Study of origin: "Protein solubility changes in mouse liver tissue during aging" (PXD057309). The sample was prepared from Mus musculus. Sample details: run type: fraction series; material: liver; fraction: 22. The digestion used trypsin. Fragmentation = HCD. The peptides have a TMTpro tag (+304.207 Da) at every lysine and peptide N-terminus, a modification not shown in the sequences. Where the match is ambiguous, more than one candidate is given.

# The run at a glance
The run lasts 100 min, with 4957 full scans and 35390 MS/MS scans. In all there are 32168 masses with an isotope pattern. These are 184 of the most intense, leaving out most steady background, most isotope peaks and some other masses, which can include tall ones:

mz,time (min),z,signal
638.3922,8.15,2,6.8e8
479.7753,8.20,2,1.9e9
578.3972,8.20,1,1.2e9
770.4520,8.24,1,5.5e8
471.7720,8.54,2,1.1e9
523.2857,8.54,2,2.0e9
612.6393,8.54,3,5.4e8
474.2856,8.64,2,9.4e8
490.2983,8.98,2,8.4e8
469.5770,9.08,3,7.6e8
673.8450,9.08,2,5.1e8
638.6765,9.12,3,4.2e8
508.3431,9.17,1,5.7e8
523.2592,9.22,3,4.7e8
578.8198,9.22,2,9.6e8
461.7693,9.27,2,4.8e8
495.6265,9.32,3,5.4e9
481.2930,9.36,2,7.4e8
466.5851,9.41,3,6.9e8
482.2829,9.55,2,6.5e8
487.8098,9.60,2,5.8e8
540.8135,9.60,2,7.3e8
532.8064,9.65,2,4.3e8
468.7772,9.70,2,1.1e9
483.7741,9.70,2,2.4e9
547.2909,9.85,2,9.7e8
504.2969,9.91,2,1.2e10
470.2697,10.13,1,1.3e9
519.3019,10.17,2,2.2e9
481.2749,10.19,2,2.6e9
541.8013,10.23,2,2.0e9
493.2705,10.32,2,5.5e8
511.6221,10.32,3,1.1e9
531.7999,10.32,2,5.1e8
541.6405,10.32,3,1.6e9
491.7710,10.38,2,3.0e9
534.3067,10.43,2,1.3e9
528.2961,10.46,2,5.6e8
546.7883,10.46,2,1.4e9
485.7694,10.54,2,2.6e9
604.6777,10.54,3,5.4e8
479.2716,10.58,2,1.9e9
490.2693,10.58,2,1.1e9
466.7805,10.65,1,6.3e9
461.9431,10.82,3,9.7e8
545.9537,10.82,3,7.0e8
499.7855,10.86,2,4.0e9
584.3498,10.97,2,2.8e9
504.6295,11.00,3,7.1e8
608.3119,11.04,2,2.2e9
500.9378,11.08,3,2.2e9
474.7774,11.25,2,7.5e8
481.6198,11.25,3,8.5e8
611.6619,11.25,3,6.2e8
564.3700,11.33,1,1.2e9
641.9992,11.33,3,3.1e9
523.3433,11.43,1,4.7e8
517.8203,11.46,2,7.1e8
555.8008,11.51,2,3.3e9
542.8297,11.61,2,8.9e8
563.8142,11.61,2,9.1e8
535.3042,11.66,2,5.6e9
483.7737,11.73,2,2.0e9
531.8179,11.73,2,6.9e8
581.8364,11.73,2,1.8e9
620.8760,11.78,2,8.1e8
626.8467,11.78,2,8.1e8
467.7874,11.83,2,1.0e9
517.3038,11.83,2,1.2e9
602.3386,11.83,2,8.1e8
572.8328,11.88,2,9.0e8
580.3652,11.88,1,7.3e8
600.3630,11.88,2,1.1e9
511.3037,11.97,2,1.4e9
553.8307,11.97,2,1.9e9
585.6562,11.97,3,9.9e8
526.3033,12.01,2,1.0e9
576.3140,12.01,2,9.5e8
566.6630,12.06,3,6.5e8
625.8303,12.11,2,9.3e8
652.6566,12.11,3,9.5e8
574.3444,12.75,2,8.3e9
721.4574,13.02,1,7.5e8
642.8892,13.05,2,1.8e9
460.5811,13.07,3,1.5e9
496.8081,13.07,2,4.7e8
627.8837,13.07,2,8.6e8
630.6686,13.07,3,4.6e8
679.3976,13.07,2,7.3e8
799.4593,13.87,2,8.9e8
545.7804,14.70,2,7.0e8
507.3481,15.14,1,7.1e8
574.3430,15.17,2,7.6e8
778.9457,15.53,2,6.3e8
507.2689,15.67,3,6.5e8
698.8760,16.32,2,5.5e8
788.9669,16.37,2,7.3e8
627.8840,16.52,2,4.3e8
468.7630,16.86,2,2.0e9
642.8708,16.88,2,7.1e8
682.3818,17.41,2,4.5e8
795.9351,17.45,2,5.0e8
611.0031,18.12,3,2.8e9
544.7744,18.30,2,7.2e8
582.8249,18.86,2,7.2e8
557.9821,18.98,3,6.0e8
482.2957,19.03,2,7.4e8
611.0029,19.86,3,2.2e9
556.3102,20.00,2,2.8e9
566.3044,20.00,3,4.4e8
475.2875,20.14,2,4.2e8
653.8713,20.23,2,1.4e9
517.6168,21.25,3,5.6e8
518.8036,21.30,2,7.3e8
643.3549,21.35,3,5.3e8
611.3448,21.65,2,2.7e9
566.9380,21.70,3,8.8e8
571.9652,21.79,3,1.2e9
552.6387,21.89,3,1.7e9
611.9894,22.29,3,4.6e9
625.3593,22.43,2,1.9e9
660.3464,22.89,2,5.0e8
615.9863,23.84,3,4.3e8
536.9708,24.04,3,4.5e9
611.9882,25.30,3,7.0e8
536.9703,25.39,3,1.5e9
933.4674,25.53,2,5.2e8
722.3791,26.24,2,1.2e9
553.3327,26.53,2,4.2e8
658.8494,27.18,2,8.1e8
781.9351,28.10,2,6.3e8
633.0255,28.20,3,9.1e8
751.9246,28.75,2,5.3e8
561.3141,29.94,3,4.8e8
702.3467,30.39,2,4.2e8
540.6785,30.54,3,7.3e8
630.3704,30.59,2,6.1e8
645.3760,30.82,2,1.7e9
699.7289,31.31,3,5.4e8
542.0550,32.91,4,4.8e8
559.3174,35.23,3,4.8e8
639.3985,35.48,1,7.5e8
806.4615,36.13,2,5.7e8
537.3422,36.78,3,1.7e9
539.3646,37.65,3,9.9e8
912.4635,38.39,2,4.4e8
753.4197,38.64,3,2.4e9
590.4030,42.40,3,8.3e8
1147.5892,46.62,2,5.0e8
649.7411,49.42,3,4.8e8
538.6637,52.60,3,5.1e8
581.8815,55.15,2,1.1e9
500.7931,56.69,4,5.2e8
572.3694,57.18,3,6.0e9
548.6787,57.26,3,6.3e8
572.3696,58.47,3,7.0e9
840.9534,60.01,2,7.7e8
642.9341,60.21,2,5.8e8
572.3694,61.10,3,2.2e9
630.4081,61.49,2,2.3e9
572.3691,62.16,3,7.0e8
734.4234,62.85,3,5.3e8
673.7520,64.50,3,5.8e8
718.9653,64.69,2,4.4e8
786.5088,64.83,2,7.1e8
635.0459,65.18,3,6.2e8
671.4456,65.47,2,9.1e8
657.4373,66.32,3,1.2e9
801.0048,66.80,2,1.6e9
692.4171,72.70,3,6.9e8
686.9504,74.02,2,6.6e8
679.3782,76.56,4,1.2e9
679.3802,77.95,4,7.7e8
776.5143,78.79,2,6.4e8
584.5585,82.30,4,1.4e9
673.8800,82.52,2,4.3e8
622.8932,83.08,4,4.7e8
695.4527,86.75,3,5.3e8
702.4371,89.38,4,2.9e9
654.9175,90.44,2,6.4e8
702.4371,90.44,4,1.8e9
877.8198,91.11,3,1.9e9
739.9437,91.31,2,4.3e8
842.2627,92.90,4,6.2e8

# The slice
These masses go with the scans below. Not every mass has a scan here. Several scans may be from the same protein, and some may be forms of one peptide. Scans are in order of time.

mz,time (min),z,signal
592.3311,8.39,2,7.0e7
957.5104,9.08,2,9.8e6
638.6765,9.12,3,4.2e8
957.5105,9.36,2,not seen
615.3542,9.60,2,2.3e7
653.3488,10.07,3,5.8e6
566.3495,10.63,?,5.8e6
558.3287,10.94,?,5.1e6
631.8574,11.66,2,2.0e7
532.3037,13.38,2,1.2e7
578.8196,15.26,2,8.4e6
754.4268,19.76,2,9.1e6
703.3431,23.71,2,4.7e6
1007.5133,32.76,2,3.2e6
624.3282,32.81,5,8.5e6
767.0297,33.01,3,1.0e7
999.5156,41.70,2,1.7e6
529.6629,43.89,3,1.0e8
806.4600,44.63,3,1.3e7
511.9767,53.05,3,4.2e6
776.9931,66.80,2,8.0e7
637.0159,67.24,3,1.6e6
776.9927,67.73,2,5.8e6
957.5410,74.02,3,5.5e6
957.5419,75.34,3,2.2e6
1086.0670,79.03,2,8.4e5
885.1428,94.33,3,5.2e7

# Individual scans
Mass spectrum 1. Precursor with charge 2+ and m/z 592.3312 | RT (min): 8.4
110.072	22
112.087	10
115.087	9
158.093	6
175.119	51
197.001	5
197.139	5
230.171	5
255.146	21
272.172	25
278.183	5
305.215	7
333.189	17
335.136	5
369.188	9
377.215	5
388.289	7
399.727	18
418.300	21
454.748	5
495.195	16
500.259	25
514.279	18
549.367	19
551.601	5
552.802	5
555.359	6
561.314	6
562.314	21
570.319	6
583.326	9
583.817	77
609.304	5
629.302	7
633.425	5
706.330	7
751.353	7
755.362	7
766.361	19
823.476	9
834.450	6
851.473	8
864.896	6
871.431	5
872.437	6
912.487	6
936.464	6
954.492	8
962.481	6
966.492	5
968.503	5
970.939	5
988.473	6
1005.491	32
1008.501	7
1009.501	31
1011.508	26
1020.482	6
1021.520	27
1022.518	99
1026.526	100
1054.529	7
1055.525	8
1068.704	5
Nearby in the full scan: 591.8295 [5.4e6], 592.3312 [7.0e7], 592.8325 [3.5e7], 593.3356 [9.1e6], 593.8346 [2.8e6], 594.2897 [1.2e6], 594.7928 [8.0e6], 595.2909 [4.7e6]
ID: LHENNPR
Confidence: very high, 99%
Fragment ions: Imm-H (110.072), Imm-R-NH3 (112.087), y1-NH3 (158.093), y1 (175.119), y2-NH3 (255.146), y2 (272.172), cleaved tag (305.215), y3-NH3 (369.188), b4 2+ (399.727), b1 (418.300), HENN internal (495.195), y4 (500.259), b2 (555.359), p-H2O 2+ (583.326), p-NH3 2+ (583.817), y5 (629.302), y6 (766.361), b5 (912.487)

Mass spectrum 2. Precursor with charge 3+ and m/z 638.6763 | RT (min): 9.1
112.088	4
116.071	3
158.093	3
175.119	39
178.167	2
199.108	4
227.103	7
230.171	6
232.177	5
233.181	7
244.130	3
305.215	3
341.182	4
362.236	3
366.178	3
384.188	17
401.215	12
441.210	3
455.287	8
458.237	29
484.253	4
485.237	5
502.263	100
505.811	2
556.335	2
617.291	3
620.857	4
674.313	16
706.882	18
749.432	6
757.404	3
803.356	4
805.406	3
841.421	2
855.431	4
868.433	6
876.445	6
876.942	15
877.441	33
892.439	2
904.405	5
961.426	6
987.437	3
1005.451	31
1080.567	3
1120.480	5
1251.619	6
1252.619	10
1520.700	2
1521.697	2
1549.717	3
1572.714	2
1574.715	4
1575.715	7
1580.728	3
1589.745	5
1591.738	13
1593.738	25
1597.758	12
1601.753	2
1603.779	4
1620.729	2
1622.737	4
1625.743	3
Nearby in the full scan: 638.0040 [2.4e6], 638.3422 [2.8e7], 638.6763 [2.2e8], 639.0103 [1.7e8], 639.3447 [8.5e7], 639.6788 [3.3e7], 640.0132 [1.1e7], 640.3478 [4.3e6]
ID: GKDTTEGDTPER
Confidence: very high, 99%
Fragment ions: Imm-R-NH3 (112.088), y1-NH3 (158.093), y1 (175.119), TP internal (199.108), PE internal (227.103), cleaved tag (305.215), b1 (362.236), y3-NH3 (384.188), y3 (401.215), b3 2+ (455.287), y4-H2O (484.253), y4-NH3 (485.237), y4 (502.263), b4 2+ (505.811), b5 2+ (556.335), y5 (617.291), b6 2+ (620.857), y6 (674.313), b8 2+ (706.882), b9 2+ (757.404), y7 (803.356), y8 (904.405), y9-H2O (987.437), y9 (1005.451), y10 (1120.480)

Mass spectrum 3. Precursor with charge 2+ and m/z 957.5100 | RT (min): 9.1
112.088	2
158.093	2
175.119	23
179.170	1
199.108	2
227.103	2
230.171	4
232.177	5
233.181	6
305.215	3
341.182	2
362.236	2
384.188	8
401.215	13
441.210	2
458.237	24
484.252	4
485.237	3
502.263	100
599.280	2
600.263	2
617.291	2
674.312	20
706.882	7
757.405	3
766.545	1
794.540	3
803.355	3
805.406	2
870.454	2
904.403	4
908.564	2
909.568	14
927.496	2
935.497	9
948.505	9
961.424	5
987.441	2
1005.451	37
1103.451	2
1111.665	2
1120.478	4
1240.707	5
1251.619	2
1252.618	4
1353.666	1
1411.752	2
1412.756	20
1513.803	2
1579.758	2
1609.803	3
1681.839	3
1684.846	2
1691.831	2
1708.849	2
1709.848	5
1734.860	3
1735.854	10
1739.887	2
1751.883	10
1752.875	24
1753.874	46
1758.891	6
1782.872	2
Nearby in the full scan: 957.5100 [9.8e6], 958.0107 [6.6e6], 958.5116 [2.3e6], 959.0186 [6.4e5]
Same neutral mass as scan 2, in a different charge state and at about the same time. Shared peaks include that scan's y3, y4, y5, y6, y7, y8, y9 and y10.
ID: GKDTTEGDTPER
Confidence: very high, 99%
Fragment ions: Imm-R-NH3 (112.088), y1-NH3 (158.093), y1 (175.119), TP internal (199.108), PE internal (227.103), cleaved tag (305.215), b1 (362.236), y3-NH3 (384.188), y3 (401.215), y4-H2O (484.252), y4-NH3 (485.237), y4 (502.263), y5-H2O (599.280), y5-NH3 (600.263), y5 (617.291), y6 (674.312), b8 2+ (706.882), b9 2+ (757.405), a2 (766.545), b2 (794.540), y7 (803.355), b11 2+ (870.454), y8 (904.403), b3 (909.568), p-H2O 2+ (948.505), y9-H2O (987.441), y9 (1005.451), y10-NH3 (1103.451), b5 (1111.665), y10 (1120.478), b6 (1240.707), b8 (1412.756), b9 (1513.803), b11 (1739.887)

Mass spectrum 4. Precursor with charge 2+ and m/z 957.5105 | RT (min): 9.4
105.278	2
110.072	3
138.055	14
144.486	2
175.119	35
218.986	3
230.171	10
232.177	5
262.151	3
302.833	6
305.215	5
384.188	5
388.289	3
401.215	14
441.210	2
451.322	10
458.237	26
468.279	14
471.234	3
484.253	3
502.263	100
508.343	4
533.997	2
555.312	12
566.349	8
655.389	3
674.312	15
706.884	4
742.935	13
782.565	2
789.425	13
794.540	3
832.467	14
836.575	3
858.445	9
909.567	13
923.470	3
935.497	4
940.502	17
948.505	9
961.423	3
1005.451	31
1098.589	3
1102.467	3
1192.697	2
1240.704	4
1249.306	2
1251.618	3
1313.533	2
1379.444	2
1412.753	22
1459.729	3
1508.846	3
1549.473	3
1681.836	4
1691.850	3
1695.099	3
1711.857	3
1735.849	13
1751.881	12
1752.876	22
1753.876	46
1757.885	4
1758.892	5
The same neutral mass as scan 2, in a different charge state and at about the same time. Recurring here: that scan's b8 2+, y1, y3, y4, y6 and y9.
ID: GKDTTEGDTPER
Confidence: very high, 99%
Fragment ions: y1 (175.119), cleaved tag (305.215), y3-NH3 (384.188), y3 (401.215), y4-H2O (484.253), y4 (502.263), y6 (674.312), b8 2+ (706.884), b2 (794.540), b3 (909.567), p-H2O 2+ (948.505), y9 (1005.451), y10-H2O (1102.467), b6 (1240.704), b8 (1412.753)

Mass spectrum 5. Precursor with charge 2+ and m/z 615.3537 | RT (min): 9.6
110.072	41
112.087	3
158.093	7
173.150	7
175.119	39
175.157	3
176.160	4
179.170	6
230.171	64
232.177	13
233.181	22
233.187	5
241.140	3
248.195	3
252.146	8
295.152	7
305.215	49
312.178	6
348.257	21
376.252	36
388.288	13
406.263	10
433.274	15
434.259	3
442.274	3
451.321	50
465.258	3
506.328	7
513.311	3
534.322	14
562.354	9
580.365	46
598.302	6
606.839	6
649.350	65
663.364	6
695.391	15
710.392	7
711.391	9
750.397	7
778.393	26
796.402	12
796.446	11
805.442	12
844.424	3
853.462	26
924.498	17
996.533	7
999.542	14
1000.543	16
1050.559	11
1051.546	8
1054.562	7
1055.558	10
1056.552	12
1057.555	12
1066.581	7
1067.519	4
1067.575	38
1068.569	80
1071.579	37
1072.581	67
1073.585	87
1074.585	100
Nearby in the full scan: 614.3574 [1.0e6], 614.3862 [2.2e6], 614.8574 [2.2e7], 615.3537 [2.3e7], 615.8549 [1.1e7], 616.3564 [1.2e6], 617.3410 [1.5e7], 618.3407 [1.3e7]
ID: ENTVGLHR
Confidence: very high, 98%
Fragment ions: Imm-H (110.072), Imm-R-NH3 (112.087), y1-NH3 (158.093), y1 (175.119), y2-NH3 (295.152), cleaved tag (305.215), y2 (312.178), a1 (406.263), b1 (434.259), y4-NH3 (465.258), p-NH3 2+ (606.839), b3 (649.350), y7 (796.446), b5 (805.442)

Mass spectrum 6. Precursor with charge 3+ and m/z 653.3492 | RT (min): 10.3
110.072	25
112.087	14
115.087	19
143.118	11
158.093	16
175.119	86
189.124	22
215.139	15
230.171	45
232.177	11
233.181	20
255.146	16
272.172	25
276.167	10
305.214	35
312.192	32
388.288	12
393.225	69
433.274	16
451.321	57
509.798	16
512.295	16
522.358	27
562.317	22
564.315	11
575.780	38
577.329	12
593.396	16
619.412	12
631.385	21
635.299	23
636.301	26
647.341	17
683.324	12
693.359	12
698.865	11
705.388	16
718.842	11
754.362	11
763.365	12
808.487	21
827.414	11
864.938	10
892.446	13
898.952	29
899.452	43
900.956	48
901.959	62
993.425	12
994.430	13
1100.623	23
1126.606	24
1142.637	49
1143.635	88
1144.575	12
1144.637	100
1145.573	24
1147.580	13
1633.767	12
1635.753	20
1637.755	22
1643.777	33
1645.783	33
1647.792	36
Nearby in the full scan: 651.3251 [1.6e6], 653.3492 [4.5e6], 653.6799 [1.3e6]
ID: QEMGREDSGAAAK
Confidence: very high, 99%
Fragment ions: Imm-R-NH3 (112.087), cleaved tag (305.214), b1 (433.274), y1 (451.321), y2 (522.358), b2 (562.317), b7 2+ (575.780), y3 (593.396), p-H2O 3+ (647.341), b10 2+ (683.324), b3 (693.359), y11 2+ (698.865), b11 2+ (718.842), b12 2+ (754.362), y6 (808.487)

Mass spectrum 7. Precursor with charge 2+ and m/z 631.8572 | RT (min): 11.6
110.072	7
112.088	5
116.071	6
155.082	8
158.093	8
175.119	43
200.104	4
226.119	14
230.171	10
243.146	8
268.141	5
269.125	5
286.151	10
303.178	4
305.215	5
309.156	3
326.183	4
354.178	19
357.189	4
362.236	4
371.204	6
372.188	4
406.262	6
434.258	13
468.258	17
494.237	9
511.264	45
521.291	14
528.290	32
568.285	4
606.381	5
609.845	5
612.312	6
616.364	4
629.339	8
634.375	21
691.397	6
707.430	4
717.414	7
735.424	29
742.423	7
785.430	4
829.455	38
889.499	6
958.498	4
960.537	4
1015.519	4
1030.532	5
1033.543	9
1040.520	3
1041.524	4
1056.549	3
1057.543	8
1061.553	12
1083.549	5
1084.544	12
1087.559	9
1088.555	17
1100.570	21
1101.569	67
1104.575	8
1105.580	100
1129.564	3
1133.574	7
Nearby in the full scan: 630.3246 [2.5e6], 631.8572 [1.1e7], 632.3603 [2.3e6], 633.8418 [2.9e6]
ID: ESLTPGAQR
Confidence: very high, 99%
Fragment ions: Imm-R-NH3 (112.088), PG internal (155.082), y1-NH3 (158.093), y1 (175.119), AQ internal (200.104), PGA internal (226.119), y2-NH3 (286.151), y2 (303.178), cleaved tag (305.215), PGAQ internal (354.178), y3-NH3 (357.189), a1 (406.262), b1 (434.258), y5-NH3 (511.264), b2 (521.291), y5 (528.290), a3 (606.381), y6-NH3 (612.312), b3-H2O (616.364), y6 (629.339), b3 (634.375), a4 (707.430), b4-H2O (717.414), b4 (735.424), y7 (742.423), y8 (829.455), b6 (889.499), b7 (960.537)

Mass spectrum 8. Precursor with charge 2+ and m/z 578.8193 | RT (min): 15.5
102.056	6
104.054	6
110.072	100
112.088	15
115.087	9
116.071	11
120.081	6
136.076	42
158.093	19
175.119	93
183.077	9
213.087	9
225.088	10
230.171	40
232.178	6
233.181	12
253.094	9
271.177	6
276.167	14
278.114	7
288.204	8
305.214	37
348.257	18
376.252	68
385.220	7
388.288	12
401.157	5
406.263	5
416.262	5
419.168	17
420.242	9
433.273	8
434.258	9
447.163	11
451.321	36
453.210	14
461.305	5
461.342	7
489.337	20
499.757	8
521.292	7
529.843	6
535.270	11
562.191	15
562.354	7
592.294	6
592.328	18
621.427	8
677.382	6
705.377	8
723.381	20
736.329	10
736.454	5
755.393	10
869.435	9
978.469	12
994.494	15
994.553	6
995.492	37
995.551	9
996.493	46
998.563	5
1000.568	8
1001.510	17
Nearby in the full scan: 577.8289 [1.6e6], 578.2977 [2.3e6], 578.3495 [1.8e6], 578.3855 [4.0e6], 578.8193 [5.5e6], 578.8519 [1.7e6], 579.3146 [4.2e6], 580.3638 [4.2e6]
ID: ESAYNLR
Confidence: very high, 99%
Fragment ions: Imm-E (102.056), Imm-R-NH3 (112.088), Imm-Y (136.076), y1-NH3 (158.093), y1 (175.119), y2-NH3 (271.177), y2 (288.204), cleaved tag (305.214), y3-NH3 (385.220), a1 (406.263), b1 (434.258), b2 (521.292), b3 (592.328), y6-H2O (705.377), y6 (723.381), b4 (755.393), b5 (869.435)

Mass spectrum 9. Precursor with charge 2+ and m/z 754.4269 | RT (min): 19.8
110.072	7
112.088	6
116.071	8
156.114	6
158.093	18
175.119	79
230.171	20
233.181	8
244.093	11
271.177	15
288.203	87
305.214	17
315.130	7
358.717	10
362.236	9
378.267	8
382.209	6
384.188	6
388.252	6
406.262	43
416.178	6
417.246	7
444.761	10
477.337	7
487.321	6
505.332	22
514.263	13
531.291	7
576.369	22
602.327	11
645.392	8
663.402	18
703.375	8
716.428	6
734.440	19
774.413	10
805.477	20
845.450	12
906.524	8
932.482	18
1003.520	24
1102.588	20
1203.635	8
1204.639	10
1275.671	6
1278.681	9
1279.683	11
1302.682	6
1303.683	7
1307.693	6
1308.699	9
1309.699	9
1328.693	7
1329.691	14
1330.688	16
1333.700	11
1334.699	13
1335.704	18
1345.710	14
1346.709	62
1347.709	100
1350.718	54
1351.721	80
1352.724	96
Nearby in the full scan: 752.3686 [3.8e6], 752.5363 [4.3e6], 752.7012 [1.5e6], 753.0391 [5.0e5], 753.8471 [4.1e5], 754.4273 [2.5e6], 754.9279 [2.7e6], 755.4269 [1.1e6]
ID: TVASAATANEIR
Confidence: very high, 99%
Fragment ions: Imm-R-NH3 (112.088), y1-NH3 (158.093), y1 (175.119), NE internal (244.093), y2-NH3 (271.177), y2 (288.203), cleaved tag (305.214), ANE internal (315.130), a1 (378.267), b1 (406.262), TANE internal (416.178), y3 (417.246), a2 (477.337), b2-H2O (487.321), b2 (505.332), y4-NH3 (514.263), y4 (531.291), b3 (576.369), y5 (602.327), b4-H2O (645.392), b4 (663.402), y6 (703.375), b5-H2O (716.428), b5 (734.440), y7 (774.413), b6 (805.477), y8 (845.450), b7 (906.524), y9 (932.482), y10 (1003.520), y11 (1102.588)

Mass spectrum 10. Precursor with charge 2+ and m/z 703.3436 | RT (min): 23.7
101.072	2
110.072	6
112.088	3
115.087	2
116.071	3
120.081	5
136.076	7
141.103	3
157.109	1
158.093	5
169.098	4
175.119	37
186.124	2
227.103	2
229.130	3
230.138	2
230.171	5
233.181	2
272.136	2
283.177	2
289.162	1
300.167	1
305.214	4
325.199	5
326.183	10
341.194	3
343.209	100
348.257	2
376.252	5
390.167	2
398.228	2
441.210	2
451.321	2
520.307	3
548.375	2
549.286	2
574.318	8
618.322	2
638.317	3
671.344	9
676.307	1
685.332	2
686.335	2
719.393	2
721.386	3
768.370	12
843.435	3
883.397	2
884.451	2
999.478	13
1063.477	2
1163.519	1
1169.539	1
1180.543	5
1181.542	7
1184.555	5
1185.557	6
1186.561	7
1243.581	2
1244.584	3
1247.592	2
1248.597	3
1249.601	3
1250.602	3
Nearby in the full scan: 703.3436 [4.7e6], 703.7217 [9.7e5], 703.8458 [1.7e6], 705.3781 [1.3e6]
ID: AM[Oxidation]DFYDPAR
Confidence: very high, 99%
Fragment ions: Imm-R-NH3 (112.088), Imm-F (120.081), Imm-Y (136.076), PA-CO internal (141.103), y1-H2O (157.109), y1-NH3 (158.093), PA internal (169.098), y1 (175.119), y2-NH3 (229.130), cleaved tag (305.214), y3-H2O (325.199), y3-NH3 (326.183), y3 (343.209), a1 (348.257), b1 (376.252), y4-NH3 (441.210), b3-CH4SO (574.318), b3 (638.317), p-CH4SO 2+ (671.344), b4-CH4SO (721.386), y6 (768.370), y7 (883.397), b5-CH4SO (884.451), b6-CH4SO (999.478), b6 (1063.477)

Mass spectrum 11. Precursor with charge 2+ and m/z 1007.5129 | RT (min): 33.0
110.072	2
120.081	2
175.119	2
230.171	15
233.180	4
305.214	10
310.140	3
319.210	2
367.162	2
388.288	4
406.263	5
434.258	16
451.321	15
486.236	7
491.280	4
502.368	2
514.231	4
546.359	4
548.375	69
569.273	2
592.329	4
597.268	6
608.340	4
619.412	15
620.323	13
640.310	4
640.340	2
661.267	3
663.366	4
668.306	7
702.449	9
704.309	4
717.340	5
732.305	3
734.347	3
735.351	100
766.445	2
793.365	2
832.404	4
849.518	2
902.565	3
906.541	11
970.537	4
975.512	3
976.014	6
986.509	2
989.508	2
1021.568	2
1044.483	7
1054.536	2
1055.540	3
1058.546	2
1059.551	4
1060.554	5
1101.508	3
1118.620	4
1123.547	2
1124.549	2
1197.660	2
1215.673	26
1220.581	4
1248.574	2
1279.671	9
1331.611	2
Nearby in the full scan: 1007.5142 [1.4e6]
ID: EGEDPPDGFM[Oxidation]APK
Confidence: very high, 99%
Fragment ions: Imm-F (120.081), cleaved tag (305.214), DPP internal (310.140), PPDG internal (367.162), a1 (406.263), b1 (434.258), y1 (451.321), b2 (491.280), PPDGF internal (514.231), y2 (548.375), a3 (592.329), y9-CH4SO 2+ (608.340), y3 (619.412), b3 (620.323), y9 2+ (640.340), PPDGFM[Oxidation] internal (661.267), y4-CH4SO (702.449), b4-H2O (717.340), b4 (735.351), y4 (766.445), b5 (832.404), y5-CH4SO (849.518), y6-CH4SO (906.541), y6 (970.537), p-CH4SO 2+ (975.512), p-CH4SO 2+ iso1 (976.014), y7-CH4SO (1021.568), b7 (1044.483), b8 (1101.508), y8-CH4SO (1118.620), y9-CH4SO (1215.673), a9 (1220.581), b9 (1248.574), y9 (1279.671), b10-CH4SO (1331.611)

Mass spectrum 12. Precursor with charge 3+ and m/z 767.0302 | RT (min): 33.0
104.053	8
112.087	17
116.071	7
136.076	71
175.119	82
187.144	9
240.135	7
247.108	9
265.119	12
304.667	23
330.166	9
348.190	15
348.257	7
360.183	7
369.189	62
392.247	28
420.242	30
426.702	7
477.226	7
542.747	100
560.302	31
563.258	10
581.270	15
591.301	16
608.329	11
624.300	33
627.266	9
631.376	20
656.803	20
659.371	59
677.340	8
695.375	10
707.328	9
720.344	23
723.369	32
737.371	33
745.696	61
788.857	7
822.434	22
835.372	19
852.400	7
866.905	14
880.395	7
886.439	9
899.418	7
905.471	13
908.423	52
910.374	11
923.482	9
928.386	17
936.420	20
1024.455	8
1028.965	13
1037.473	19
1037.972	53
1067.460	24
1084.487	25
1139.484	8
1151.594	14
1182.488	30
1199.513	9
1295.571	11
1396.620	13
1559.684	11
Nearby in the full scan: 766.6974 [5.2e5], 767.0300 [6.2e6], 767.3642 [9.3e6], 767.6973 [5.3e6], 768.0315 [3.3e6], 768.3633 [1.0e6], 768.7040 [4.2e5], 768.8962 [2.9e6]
ID: DM[Oxidation]GVYTLDMTDENYRR
Confidence: very high, 99%
Fragment ions: Imm-M (104.053), Imm-R-NH3 (112.087), Imm-Y (136.076), y1 (175.119), YT-H2O internal (247.108), YT internal (265.119), y4 2+ (304.667), TLD internal (330.166), y5-H2O 2+ (360.183), y5 2+ (369.189), a1 (392.247), b1 (420.242), y6 2+ (426.702), y7 2+ (477.226), y8 2+ (542.747), b3-CH4SO (560.302), ENYR internal (563.258), y4-NH3 (591.301), y4 (608.329), b3 (624.300), y10 2+ (656.803), b4-CH4SO (659.371), a4 (695.375), y11 2+ (707.328), y5-NH3 (720.344), b4 (723.369), y5 (737.371), p-CH4SO 3+ (745.696), y12 2+ (788.857), b5-CH4SO (822.434), y6-NH3 (835.372), y6 (852.400), y14 2+ (866.905), b5 (886.439), b6-CH4SO (923.482), y7-NH3 (936.420), y8-NH3 (1067.460), y8 (1084.487), b8-CH4SO (1151.594), y9-NH3 (1182.488), y9 (1199.513), y10-NH3 (1295.571), y11-NH3 (1396.620), y12-NH3 (1559.684)

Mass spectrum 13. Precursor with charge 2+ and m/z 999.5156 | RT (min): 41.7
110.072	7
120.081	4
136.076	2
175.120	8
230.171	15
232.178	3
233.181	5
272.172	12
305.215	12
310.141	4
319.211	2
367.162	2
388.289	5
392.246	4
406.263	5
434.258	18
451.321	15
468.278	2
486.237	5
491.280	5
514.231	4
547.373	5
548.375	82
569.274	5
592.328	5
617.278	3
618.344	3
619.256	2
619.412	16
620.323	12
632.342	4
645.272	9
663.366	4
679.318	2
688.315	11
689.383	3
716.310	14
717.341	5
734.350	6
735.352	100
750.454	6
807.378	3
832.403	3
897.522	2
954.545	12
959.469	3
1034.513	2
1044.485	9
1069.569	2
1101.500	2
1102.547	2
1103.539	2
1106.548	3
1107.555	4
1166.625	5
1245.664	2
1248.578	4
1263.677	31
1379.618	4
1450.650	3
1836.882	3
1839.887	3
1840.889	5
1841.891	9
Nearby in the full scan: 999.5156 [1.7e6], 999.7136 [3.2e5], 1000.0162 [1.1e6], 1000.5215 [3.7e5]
Compared with scan 11, this peptide measures about 15.99 Da lighter. Recurring here: scan 11's b4, b5, b7, b8, b9, y1, y2 and y3. Shifted by that mass, divided by the ion's charge: that scan's y4 to 750.454, y6 to 954.545, y9 to 1263.677, y9 2+ to 632.342.
ID: EGEDPPDGFMAPK
Confidence: very high, 99%
Fragment ions: Imm-F (120.081), cleaved tag (305.215), DPP internal (310.141), PPDG internal (367.162), a1 (406.263), b1 (434.258), y1 (451.321), b2 (491.280), PPDGF internal (514.231), y2 (548.375), a3 (592.328), PDGFMA internal (619.256), y3 (619.412), b3 (620.323), y9 2+ (632.342), PPDGFM internal (645.272), b4-H2O (717.341), b4 (735.352), y4 (750.454), b5 (832.403), y5 (897.522), y6 (954.545), b7 (1044.485), y7 (1069.569), b8 (1101.500), y8 (1166.625), y9-H2O (1245.664), b9 (1248.578), y9 (1263.677), b10 (1379.618), b11 (1450.650)

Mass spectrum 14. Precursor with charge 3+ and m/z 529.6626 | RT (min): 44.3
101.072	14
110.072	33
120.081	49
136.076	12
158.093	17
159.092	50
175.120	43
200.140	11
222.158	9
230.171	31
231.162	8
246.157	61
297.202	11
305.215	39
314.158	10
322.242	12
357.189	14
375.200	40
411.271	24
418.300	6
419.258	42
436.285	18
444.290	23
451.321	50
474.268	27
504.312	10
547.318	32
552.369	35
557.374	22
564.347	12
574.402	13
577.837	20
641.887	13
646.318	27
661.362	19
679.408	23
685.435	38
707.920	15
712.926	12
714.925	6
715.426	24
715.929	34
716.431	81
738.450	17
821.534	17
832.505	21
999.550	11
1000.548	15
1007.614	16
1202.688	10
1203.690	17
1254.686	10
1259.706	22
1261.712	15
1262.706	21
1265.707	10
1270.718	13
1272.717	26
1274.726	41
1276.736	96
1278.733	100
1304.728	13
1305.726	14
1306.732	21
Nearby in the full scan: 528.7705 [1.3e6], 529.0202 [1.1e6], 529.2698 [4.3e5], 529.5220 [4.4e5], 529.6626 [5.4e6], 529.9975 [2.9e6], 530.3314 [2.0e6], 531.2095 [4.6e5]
ID: RLQFWTK
Confidence: very high, 99%
Fragment ions: Imm-Q (101.072), Imm-F (120.081), Imm-W (159.092), b1 2+ (231.162), cleaved tag (305.215), y1 (451.321), y2 (552.369), b2-NH3 (557.374), b2 (574.402), b3-NH3 (685.435), y3 (738.450), b4-NH3 (832.505)

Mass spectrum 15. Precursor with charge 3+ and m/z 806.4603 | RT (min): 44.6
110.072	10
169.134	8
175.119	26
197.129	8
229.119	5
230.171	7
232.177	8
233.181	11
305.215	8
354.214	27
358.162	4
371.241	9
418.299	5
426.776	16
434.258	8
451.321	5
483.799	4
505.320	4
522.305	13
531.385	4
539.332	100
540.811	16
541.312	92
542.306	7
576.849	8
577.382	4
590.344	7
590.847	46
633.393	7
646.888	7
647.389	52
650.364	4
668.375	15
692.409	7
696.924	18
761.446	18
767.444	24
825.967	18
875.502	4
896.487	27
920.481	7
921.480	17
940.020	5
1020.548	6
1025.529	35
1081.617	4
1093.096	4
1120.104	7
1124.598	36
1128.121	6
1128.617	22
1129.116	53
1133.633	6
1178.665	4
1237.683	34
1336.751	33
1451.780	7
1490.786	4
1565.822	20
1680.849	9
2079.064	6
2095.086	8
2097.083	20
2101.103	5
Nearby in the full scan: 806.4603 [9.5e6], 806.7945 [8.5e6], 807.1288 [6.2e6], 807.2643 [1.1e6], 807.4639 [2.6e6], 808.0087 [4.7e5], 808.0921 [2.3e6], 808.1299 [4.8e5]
ID: KDNDVLVEEVEPAPVR
Confidence: very high, 99%
Fragment ions: PV-CO internal (169.134), y1 (175.119), PV internal (197.129), VE internal (229.119), cleaved tag (305.215), y3-NH3 (354.214), VEE internal (358.162), y3 (371.241), b2 2+ (426.776), b3 2+ (483.799), y5-NH3 (522.305), y5 (539.332), b4 2+ (541.312), b5 2+ (590.847), b6 2+ (647.389), y6-H2O (650.364), y6 (668.375), b7 2+ (696.924), b8 2+ (761.446), y7 (767.444), b9 2+ (825.967), b10 2+ (875.502), y8 (896.487), b11 2+ (940.020), y9 (1025.529), b4 (1081.617), y10 (1124.598), y11 (1237.683), y12 (1336.751), y13 (1451.780), y14 (1565.822), y15 (1680.849)

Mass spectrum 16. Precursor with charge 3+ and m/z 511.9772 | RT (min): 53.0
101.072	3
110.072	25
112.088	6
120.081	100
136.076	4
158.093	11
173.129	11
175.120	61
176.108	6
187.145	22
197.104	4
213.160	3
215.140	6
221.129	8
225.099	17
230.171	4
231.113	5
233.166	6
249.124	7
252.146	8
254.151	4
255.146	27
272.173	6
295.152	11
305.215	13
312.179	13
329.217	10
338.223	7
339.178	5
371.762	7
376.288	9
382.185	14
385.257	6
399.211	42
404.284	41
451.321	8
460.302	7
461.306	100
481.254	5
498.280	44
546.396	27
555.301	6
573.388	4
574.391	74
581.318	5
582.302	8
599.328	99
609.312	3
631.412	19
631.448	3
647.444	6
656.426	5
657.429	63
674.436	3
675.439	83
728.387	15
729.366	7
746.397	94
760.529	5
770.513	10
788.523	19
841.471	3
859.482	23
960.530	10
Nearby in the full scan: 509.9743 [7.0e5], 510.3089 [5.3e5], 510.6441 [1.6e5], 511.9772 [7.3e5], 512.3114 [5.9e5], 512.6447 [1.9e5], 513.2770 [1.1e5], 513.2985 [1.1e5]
ID: VGITLFTVSHR
Confidence: very high, 99%
Fragment ions: Imm-H (110.072), Imm-R-NH3 (112.088), Imm-F (120.081), y1-NH3 (158.093), y1 (175.120), IT-CO internal (187.145), SH-CO internal (197.104), IT internal (215.140), FT-CO internal (221.129), SH internal (225.099), FT-H2O internal (231.113), FT internal (249.124), y2-NH3 (295.152), cleaved tag (305.215), y2 (312.179), a1 (376.288), y3-NH3 (382.185), y3 (399.211), b1 (404.284), b2 (461.306), y4-NH3 (481.254), y4 (498.280), a3 (546.396), b3 (574.391), y5-H2O (581.318), y5-NH3 (582.302), y5 (599.328), a4 (647.444), b4-H2O (657.429), b4 (675.439), y6-H2O (728.387), y6-NH3 (729.366), y6 (746.397), a5 (760.529), b5-H2O (770.513), b5 (788.523), y7-H2O (841.471), y7 (859.482), y8 (960.530)

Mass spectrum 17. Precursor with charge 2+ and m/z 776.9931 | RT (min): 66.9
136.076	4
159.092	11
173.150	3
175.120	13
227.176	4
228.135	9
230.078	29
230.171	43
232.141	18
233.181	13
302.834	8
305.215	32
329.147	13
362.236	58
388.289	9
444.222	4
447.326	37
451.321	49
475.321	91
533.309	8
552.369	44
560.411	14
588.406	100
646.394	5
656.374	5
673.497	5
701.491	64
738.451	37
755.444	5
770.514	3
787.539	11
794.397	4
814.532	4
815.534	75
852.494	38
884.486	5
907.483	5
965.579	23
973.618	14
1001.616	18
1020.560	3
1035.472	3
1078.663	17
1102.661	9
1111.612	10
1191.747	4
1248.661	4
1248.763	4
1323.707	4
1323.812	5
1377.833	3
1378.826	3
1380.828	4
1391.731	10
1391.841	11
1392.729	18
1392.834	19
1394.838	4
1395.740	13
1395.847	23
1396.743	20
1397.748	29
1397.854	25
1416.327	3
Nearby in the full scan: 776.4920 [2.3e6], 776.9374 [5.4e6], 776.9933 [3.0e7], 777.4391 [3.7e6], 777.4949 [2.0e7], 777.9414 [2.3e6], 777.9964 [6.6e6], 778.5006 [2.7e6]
ID: GILLNWTK
Confidence: very high, 99%
Fragment ions: Imm-W (159.092), IL internal (227.176), LN internal (228.135), cleaved tag (305.215), b1 (362.236), a2 (447.326), y1 (451.321), b2 (475.321), y2 (552.369), a3 (560.411), b3 (588.406), a4 (673.497), b4 (701.491), y3 (738.451), a5 (787.539), b5 (815.534), y4 (852.494), y5 (965.579), a6 (973.618), b6 (1001.616), y6 (1078.663), b7 (1102.661), y7 (1191.747)

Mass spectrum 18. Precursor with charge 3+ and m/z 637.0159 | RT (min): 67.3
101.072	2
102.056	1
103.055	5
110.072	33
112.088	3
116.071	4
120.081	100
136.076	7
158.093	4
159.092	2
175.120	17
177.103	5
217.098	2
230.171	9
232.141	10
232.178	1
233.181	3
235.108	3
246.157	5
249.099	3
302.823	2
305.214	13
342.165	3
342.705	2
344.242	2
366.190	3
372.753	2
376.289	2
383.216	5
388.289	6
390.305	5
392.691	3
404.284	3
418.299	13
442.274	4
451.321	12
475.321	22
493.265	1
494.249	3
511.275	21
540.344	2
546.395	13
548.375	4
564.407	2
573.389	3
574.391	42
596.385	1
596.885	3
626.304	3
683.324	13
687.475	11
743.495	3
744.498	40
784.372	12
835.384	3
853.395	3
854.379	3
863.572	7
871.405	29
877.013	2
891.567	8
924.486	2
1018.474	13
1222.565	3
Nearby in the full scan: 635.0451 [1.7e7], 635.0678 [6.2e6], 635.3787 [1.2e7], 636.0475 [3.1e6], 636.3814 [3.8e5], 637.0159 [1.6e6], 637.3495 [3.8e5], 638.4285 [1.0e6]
ID: LGVLGFFSTGDQHAR
Confidence: very high, 99%
Fragment ions: Imm-Q (101.072), Imm-H (110.072), Imm-R-NH3 (112.088), Imm-F (120.081), y1-NH3 (158.093), y1 (175.120), FS-H2O internal (217.098), FS internal (235.108), y2 (246.157), cleaved tag (305.214), y6 2+ (342.165), y3-NH3 (366.190), y3 (383.216), a1 (390.305), y7 2+ (392.691), b1 (418.299), b2 (475.321), y4-H2O (493.265), y4-NH3 (494.249), y4 (511.275), a3 (546.395), b3 (574.391), y5 (626.304), y6 (683.324), b4 (687.475), b5 (744.498), y7 (784.372), y8-H2O (853.395), y8-NH3 (854.379), a6 (863.572), y8 (871.405), b6 (891.567), y9 (1018.474), y11 (1222.565)

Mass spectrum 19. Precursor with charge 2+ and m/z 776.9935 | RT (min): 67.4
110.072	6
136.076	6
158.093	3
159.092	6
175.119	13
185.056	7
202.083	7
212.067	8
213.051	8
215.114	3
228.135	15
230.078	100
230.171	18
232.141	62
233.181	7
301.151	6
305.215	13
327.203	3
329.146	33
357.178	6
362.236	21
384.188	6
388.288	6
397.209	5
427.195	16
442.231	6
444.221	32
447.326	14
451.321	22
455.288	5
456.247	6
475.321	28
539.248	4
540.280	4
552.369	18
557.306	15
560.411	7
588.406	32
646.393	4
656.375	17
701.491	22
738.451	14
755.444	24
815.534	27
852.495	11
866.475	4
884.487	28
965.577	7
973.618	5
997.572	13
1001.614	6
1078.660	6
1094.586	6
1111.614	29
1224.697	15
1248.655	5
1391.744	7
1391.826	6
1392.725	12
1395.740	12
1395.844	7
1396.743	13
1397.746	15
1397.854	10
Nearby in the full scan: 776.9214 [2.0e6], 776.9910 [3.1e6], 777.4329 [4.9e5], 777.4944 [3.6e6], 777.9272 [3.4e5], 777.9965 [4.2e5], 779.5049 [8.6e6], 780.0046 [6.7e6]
Same precursor as scan 17 and at about the same time. The peaks in common include scan 17's b5, b6, y1, y2, y3, y4, y5 and y6.
ID: GILLNWTK
Confidence: very high, 99%
Fragment ions: Imm-W (159.092), cleaved tag (305.215), b1 (362.236), a2 (447.326), y1 (451.321), b2 (475.321), y2 (552.369), a3 (560.411), b3 (588.406), b4 (701.491), y3 (738.451), b5 (815.534), y4 (852.495), y5 (965.577), a6 (973.618), b6 (1001.614), y6 (1078.660)

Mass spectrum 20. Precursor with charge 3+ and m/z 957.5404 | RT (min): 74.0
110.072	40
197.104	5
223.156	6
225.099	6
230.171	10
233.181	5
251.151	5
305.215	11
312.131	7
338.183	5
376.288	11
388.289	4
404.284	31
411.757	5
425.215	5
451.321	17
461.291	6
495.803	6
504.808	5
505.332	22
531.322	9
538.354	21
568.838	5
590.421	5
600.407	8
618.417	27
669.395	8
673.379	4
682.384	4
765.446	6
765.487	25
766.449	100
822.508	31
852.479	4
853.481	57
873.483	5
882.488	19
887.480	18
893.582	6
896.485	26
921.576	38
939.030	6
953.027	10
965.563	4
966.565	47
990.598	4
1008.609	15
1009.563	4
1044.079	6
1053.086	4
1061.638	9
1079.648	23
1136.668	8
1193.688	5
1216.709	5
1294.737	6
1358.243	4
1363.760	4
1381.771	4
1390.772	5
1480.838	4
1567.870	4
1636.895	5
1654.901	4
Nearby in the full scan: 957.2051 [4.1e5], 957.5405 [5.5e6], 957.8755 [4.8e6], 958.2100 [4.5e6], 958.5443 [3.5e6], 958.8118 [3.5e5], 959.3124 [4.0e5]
ID: VTIFGVSAGGTSVSSHILSPMSK
Confidence: very high, 99%
Fragment ions: Imm-H (110.072), SH-CO internal (197.104), HI-CO internal (223.156), SH internal (225.099), HI internal (251.151), cleaved tag (305.215), SSH internal (312.131), SHI internal (338.183), a1 (376.288), b1 (404.284), SSHI internal (425.215), y1 (451.321), b2 (505.332), y7-H2O 2+ (531.322), y2 (538.354), a3 (590.421), b3-H2O (600.407), b3 (618.417), y3 (669.395), b4 (765.487), y4 (766.449), b5 (822.508), y5 (853.481), b16-H2O 2+ (887.480), a6 (893.582), b16 2+ (896.485), b6 (921.576), b17 2+ (953.027), y6 (966.565), b7-H2O (990.598), b7 (1008.609), b18 2+ (1009.563), b19-H2O 2+ (1044.079), b19 2+ (1053.086), b8-H2O (1061.638), b8 (1079.648), b9 (1136.668), b10 (1193.688), y8 (1216.709), b11 (1294.737), b12-H2O (1363.760), b12 (1381.771), y10 (1390.772), b13 (1480.838), b14 (1567.870), b15-H2O (1636.895), b15 (1654.901)

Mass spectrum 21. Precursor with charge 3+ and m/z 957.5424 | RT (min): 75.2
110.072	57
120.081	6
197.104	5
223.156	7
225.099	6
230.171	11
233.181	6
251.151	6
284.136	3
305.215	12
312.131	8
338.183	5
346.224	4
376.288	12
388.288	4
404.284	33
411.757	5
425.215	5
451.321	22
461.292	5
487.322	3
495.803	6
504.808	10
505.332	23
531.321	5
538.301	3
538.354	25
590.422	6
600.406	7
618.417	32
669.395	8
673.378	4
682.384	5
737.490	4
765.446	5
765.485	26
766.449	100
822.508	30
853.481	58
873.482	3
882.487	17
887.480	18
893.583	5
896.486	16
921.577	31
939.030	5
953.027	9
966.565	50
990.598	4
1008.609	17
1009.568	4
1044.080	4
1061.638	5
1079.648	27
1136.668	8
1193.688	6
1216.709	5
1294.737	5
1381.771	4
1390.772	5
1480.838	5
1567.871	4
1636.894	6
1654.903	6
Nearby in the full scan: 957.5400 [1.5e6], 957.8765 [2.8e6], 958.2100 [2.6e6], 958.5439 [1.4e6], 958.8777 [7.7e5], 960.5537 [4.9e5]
Same precursor as scan 20. Shared peaks include that scan's y1, y2, y3, y4, y5, y6, y8 and y10.
ID: VTIFGVSAGGTSVSSHILSPMSK
Confidence: very high, 99%
Fragment ions: Imm-H (110.072), Imm-F (120.081), SH-CO internal (197.104), HI-CO internal (223.156), SH internal (225.099), HI internal (251.151), cleaved tag (305.215), SSH internal (312.131), SHI internal (338.183), a1 (376.288), b1 (404.284), SSHI internal (425.215), y1 (451.321), b2-H2O (487.322), b2 (505.332), y7-H2O 2+ (531.321), y2 (538.354), a3 (590.422), b3-H2O (600.406), b3 (618.417), y3 (669.395), a4 (737.490), b4 (765.485), y4 (766.449), b5 (822.508), y5 (853.481), b16-H2O 2+ (887.480), a6 (893.583), b16 2+ (896.486), b6 (921.577), b17 2+ (953.027), y6 (966.565), b7-H2O (990.598), b7 (1008.609), b18 2+ (1009.568), b19-H2O 2+ (1044.080), b8-H2O (1061.638), b8 (1079.648), b9 (1136.668), b10 (1193.688), y8 (1216.709), b11 (1294.737), b12 (1381.771), y10 (1390.772), b13 (1480.838), b14 (1567.871), b15-H2O (1636.894), b15 (1654.903)

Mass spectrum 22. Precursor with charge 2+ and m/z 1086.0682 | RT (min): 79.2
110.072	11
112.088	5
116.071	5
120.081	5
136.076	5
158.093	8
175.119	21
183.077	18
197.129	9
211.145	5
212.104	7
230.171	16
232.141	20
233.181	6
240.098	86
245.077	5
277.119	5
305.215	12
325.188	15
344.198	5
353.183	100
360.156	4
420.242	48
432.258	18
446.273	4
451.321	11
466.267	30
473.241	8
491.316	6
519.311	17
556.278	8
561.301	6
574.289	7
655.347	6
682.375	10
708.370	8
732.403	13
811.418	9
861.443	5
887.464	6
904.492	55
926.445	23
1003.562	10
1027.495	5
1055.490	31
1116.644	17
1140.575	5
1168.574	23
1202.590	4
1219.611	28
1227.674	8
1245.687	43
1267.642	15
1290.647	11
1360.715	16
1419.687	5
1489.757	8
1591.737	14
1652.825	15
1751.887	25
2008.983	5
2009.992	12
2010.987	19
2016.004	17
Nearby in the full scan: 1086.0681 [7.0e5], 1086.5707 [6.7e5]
ID: DVYEDELVPVFETVGR
Confidence: very high, 99%
Fragment ions: Imm-R-NH3 (112.088), Imm-F (120.081), Imm-Y (136.076), y1-NH3 (158.093), y1 (175.119), VP internal (197.129), y2 (232.141), ED internal (245.077), FE internal (277.119), cleaved tag (305.215), PVF internal (344.198), b1 (420.242), y4 (432.258), PVFE internal (473.241), a2 (491.316), b2 (519.311), y5 (561.301), PVFET internal (574.289), b3 (682.375), y6 (708.370), b4 (811.418), y8-NH3 (887.464), y8 (904.492), b5 (926.445), y9 (1003.562), a6 (1027.495), b6 (1055.490), y10 (1116.644), a7 (1140.575), b7 (1168.574), y11-H2O (1227.674), y11 (1245.687), b8 (1267.642), y12 (1360.715), y13 (1489.757), y14 (1652.825), y15 (1751.887)

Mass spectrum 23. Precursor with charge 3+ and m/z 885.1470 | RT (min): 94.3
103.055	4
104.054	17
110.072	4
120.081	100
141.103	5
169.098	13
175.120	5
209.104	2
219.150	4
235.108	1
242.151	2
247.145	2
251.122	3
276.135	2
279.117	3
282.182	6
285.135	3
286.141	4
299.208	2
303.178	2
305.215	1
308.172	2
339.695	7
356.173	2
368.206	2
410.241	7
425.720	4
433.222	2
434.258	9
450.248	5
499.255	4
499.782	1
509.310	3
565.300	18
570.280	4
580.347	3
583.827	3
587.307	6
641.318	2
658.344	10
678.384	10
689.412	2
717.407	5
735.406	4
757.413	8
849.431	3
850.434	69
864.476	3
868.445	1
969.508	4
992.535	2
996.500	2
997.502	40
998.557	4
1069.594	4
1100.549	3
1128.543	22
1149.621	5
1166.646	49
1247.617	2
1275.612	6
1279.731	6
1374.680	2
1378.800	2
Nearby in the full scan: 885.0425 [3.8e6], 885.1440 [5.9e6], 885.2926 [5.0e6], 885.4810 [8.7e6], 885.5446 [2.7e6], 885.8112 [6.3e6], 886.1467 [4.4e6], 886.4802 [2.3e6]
ID: EMLGDFMFVIPALQVAHFQR
Confidence: high, 90%
Fragment ions: Imm-M (104.054), Imm-H (110.072), Imm-F (120.081), PA-CO internal (141.103), PA internal (169.098), y1 (175.120), AH internal (209.104), FV-CO internal (219.150), LQ internal (242.151), FV internal (247.145), FM-CO internal (251.122), FQ internal (276.135), FM internal (279.117), IPA internal (282.182), HF internal (285.135), LGD internal (286.141), y2 (303.178), cleaved tag (305.215), VAH internal (308.172), AHF internal (356.173), PALQ internal (410.241), y3-NH3 (433.222), b1 (434.258), y3 (450.248), y8 2+ (499.782), PALQV internal (509.310), b2 (565.300), y4-NH3 (570.280), PALQVA internal (580.347), y10 2+ (583.827), y4 (587.307), y5-NH3 (641.318), y5 (658.344), b3 (678.384), b4 (735.406), y6 (757.413), b5 (850.434), y7-NH3 (868.445), a6 (969.508), b6 (997.502), y8 (998.557), y9 (1069.594), a7 (1100.549), b7 (1128.543), y10-NH3 (1149.621), y10 (1166.646), a8 (1247.617), b8 (1275.612), y11 (1279.731), b9 (1374.680), y12 (1378.800)

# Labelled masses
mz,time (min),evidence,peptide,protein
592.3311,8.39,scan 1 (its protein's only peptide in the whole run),LHENNPR,S100a9 (rests on one peptide)
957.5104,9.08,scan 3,GKDTTEGDTPER,Abcb11
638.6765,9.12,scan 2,GKDTTEGDTPER,Abcb11
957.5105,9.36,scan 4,GKDTTEGDTPER,Abcb11
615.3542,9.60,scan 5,ENTVGLHR,Pmpca
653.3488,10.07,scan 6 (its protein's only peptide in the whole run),QEMGREDSGAAAK,Usp8 (rests on one peptide)
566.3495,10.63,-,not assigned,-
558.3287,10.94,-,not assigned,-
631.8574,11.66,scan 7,ESLTPGAQR,Hk3
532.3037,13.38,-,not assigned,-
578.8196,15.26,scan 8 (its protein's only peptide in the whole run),ESAYNLR,Tor1aip1 (rests on one peptide)
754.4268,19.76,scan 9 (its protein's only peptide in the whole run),TVASAATANEIR,Reps1 (rests on one peptide)
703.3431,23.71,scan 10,AM[Oxidation]DFYDPAR,Papss2
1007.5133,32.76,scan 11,EGEDPPDGFM[Oxidation]APK,Papss2
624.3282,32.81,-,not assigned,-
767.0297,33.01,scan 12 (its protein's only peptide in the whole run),DM[Oxidation]GVYTLDMTDENYRR,Ceacam1 (rests on one peptide)
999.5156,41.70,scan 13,EGEDPPDGFMAPK,Papss2
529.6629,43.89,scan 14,RLQFWTK,Ces2a (or a close relative)
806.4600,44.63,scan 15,KDNDVLVEEVEPAPVR,Abcb11
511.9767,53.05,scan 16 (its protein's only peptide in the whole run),VGITLFTVSHR,Abcd3 (rests on one peptide)
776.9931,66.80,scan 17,GILLNWTK,Hk3 (or a close relative)
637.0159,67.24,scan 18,LGVLGFFSTGDQHAR,Ces2a (or a close relative)
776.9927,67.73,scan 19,GILLNWTK,Hk3 (or a close relative)
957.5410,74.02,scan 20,VTIFGVSAGGTSVSSHILSPMSK,Ces2a
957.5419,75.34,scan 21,VTIFGVSAGGTSVSSHILSPMSK,Ces2a
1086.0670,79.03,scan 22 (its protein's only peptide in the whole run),DVYEDELVPVFETVGR,Rbm47 (rests on one peptide)
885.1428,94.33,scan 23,EMLGDFMFVIPALQVAHFQR,Ces2a

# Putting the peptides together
- Scans 2, 3, 4 and 15: 2 peptides of Bile salt export pump (Abcb11, Q9QY30). These scans cover residues 671-682 and 727-742 of its 1321 residues.
- Scans 7, 17 and 19: 2 peptides of Hexokinase-3 (Hk3, Q3TRM8). These scans cover residues 295-303 and 619-626 of its 922 residues. 1 of the peptides could also come from a close relative.
- Scans 10, 11 and 13: 2 peptides of Bifunctional 3'-phosphoadenosine 5'-phosphosulfate synthase 2 (Papss2, O88428). These scans cover residues 567-575 and 593-605 of its 621 residues.
- Scans 14, 18, 20, 21 and 23: 4 peptides of Pyrethroid hydrolase Ces2a (Ces2a, Q8QZR3). These scans cover residues 178-192, 221-243, 408-427 and 533-539 of its 558 residues. 2 of the peptides could also come from a close relative.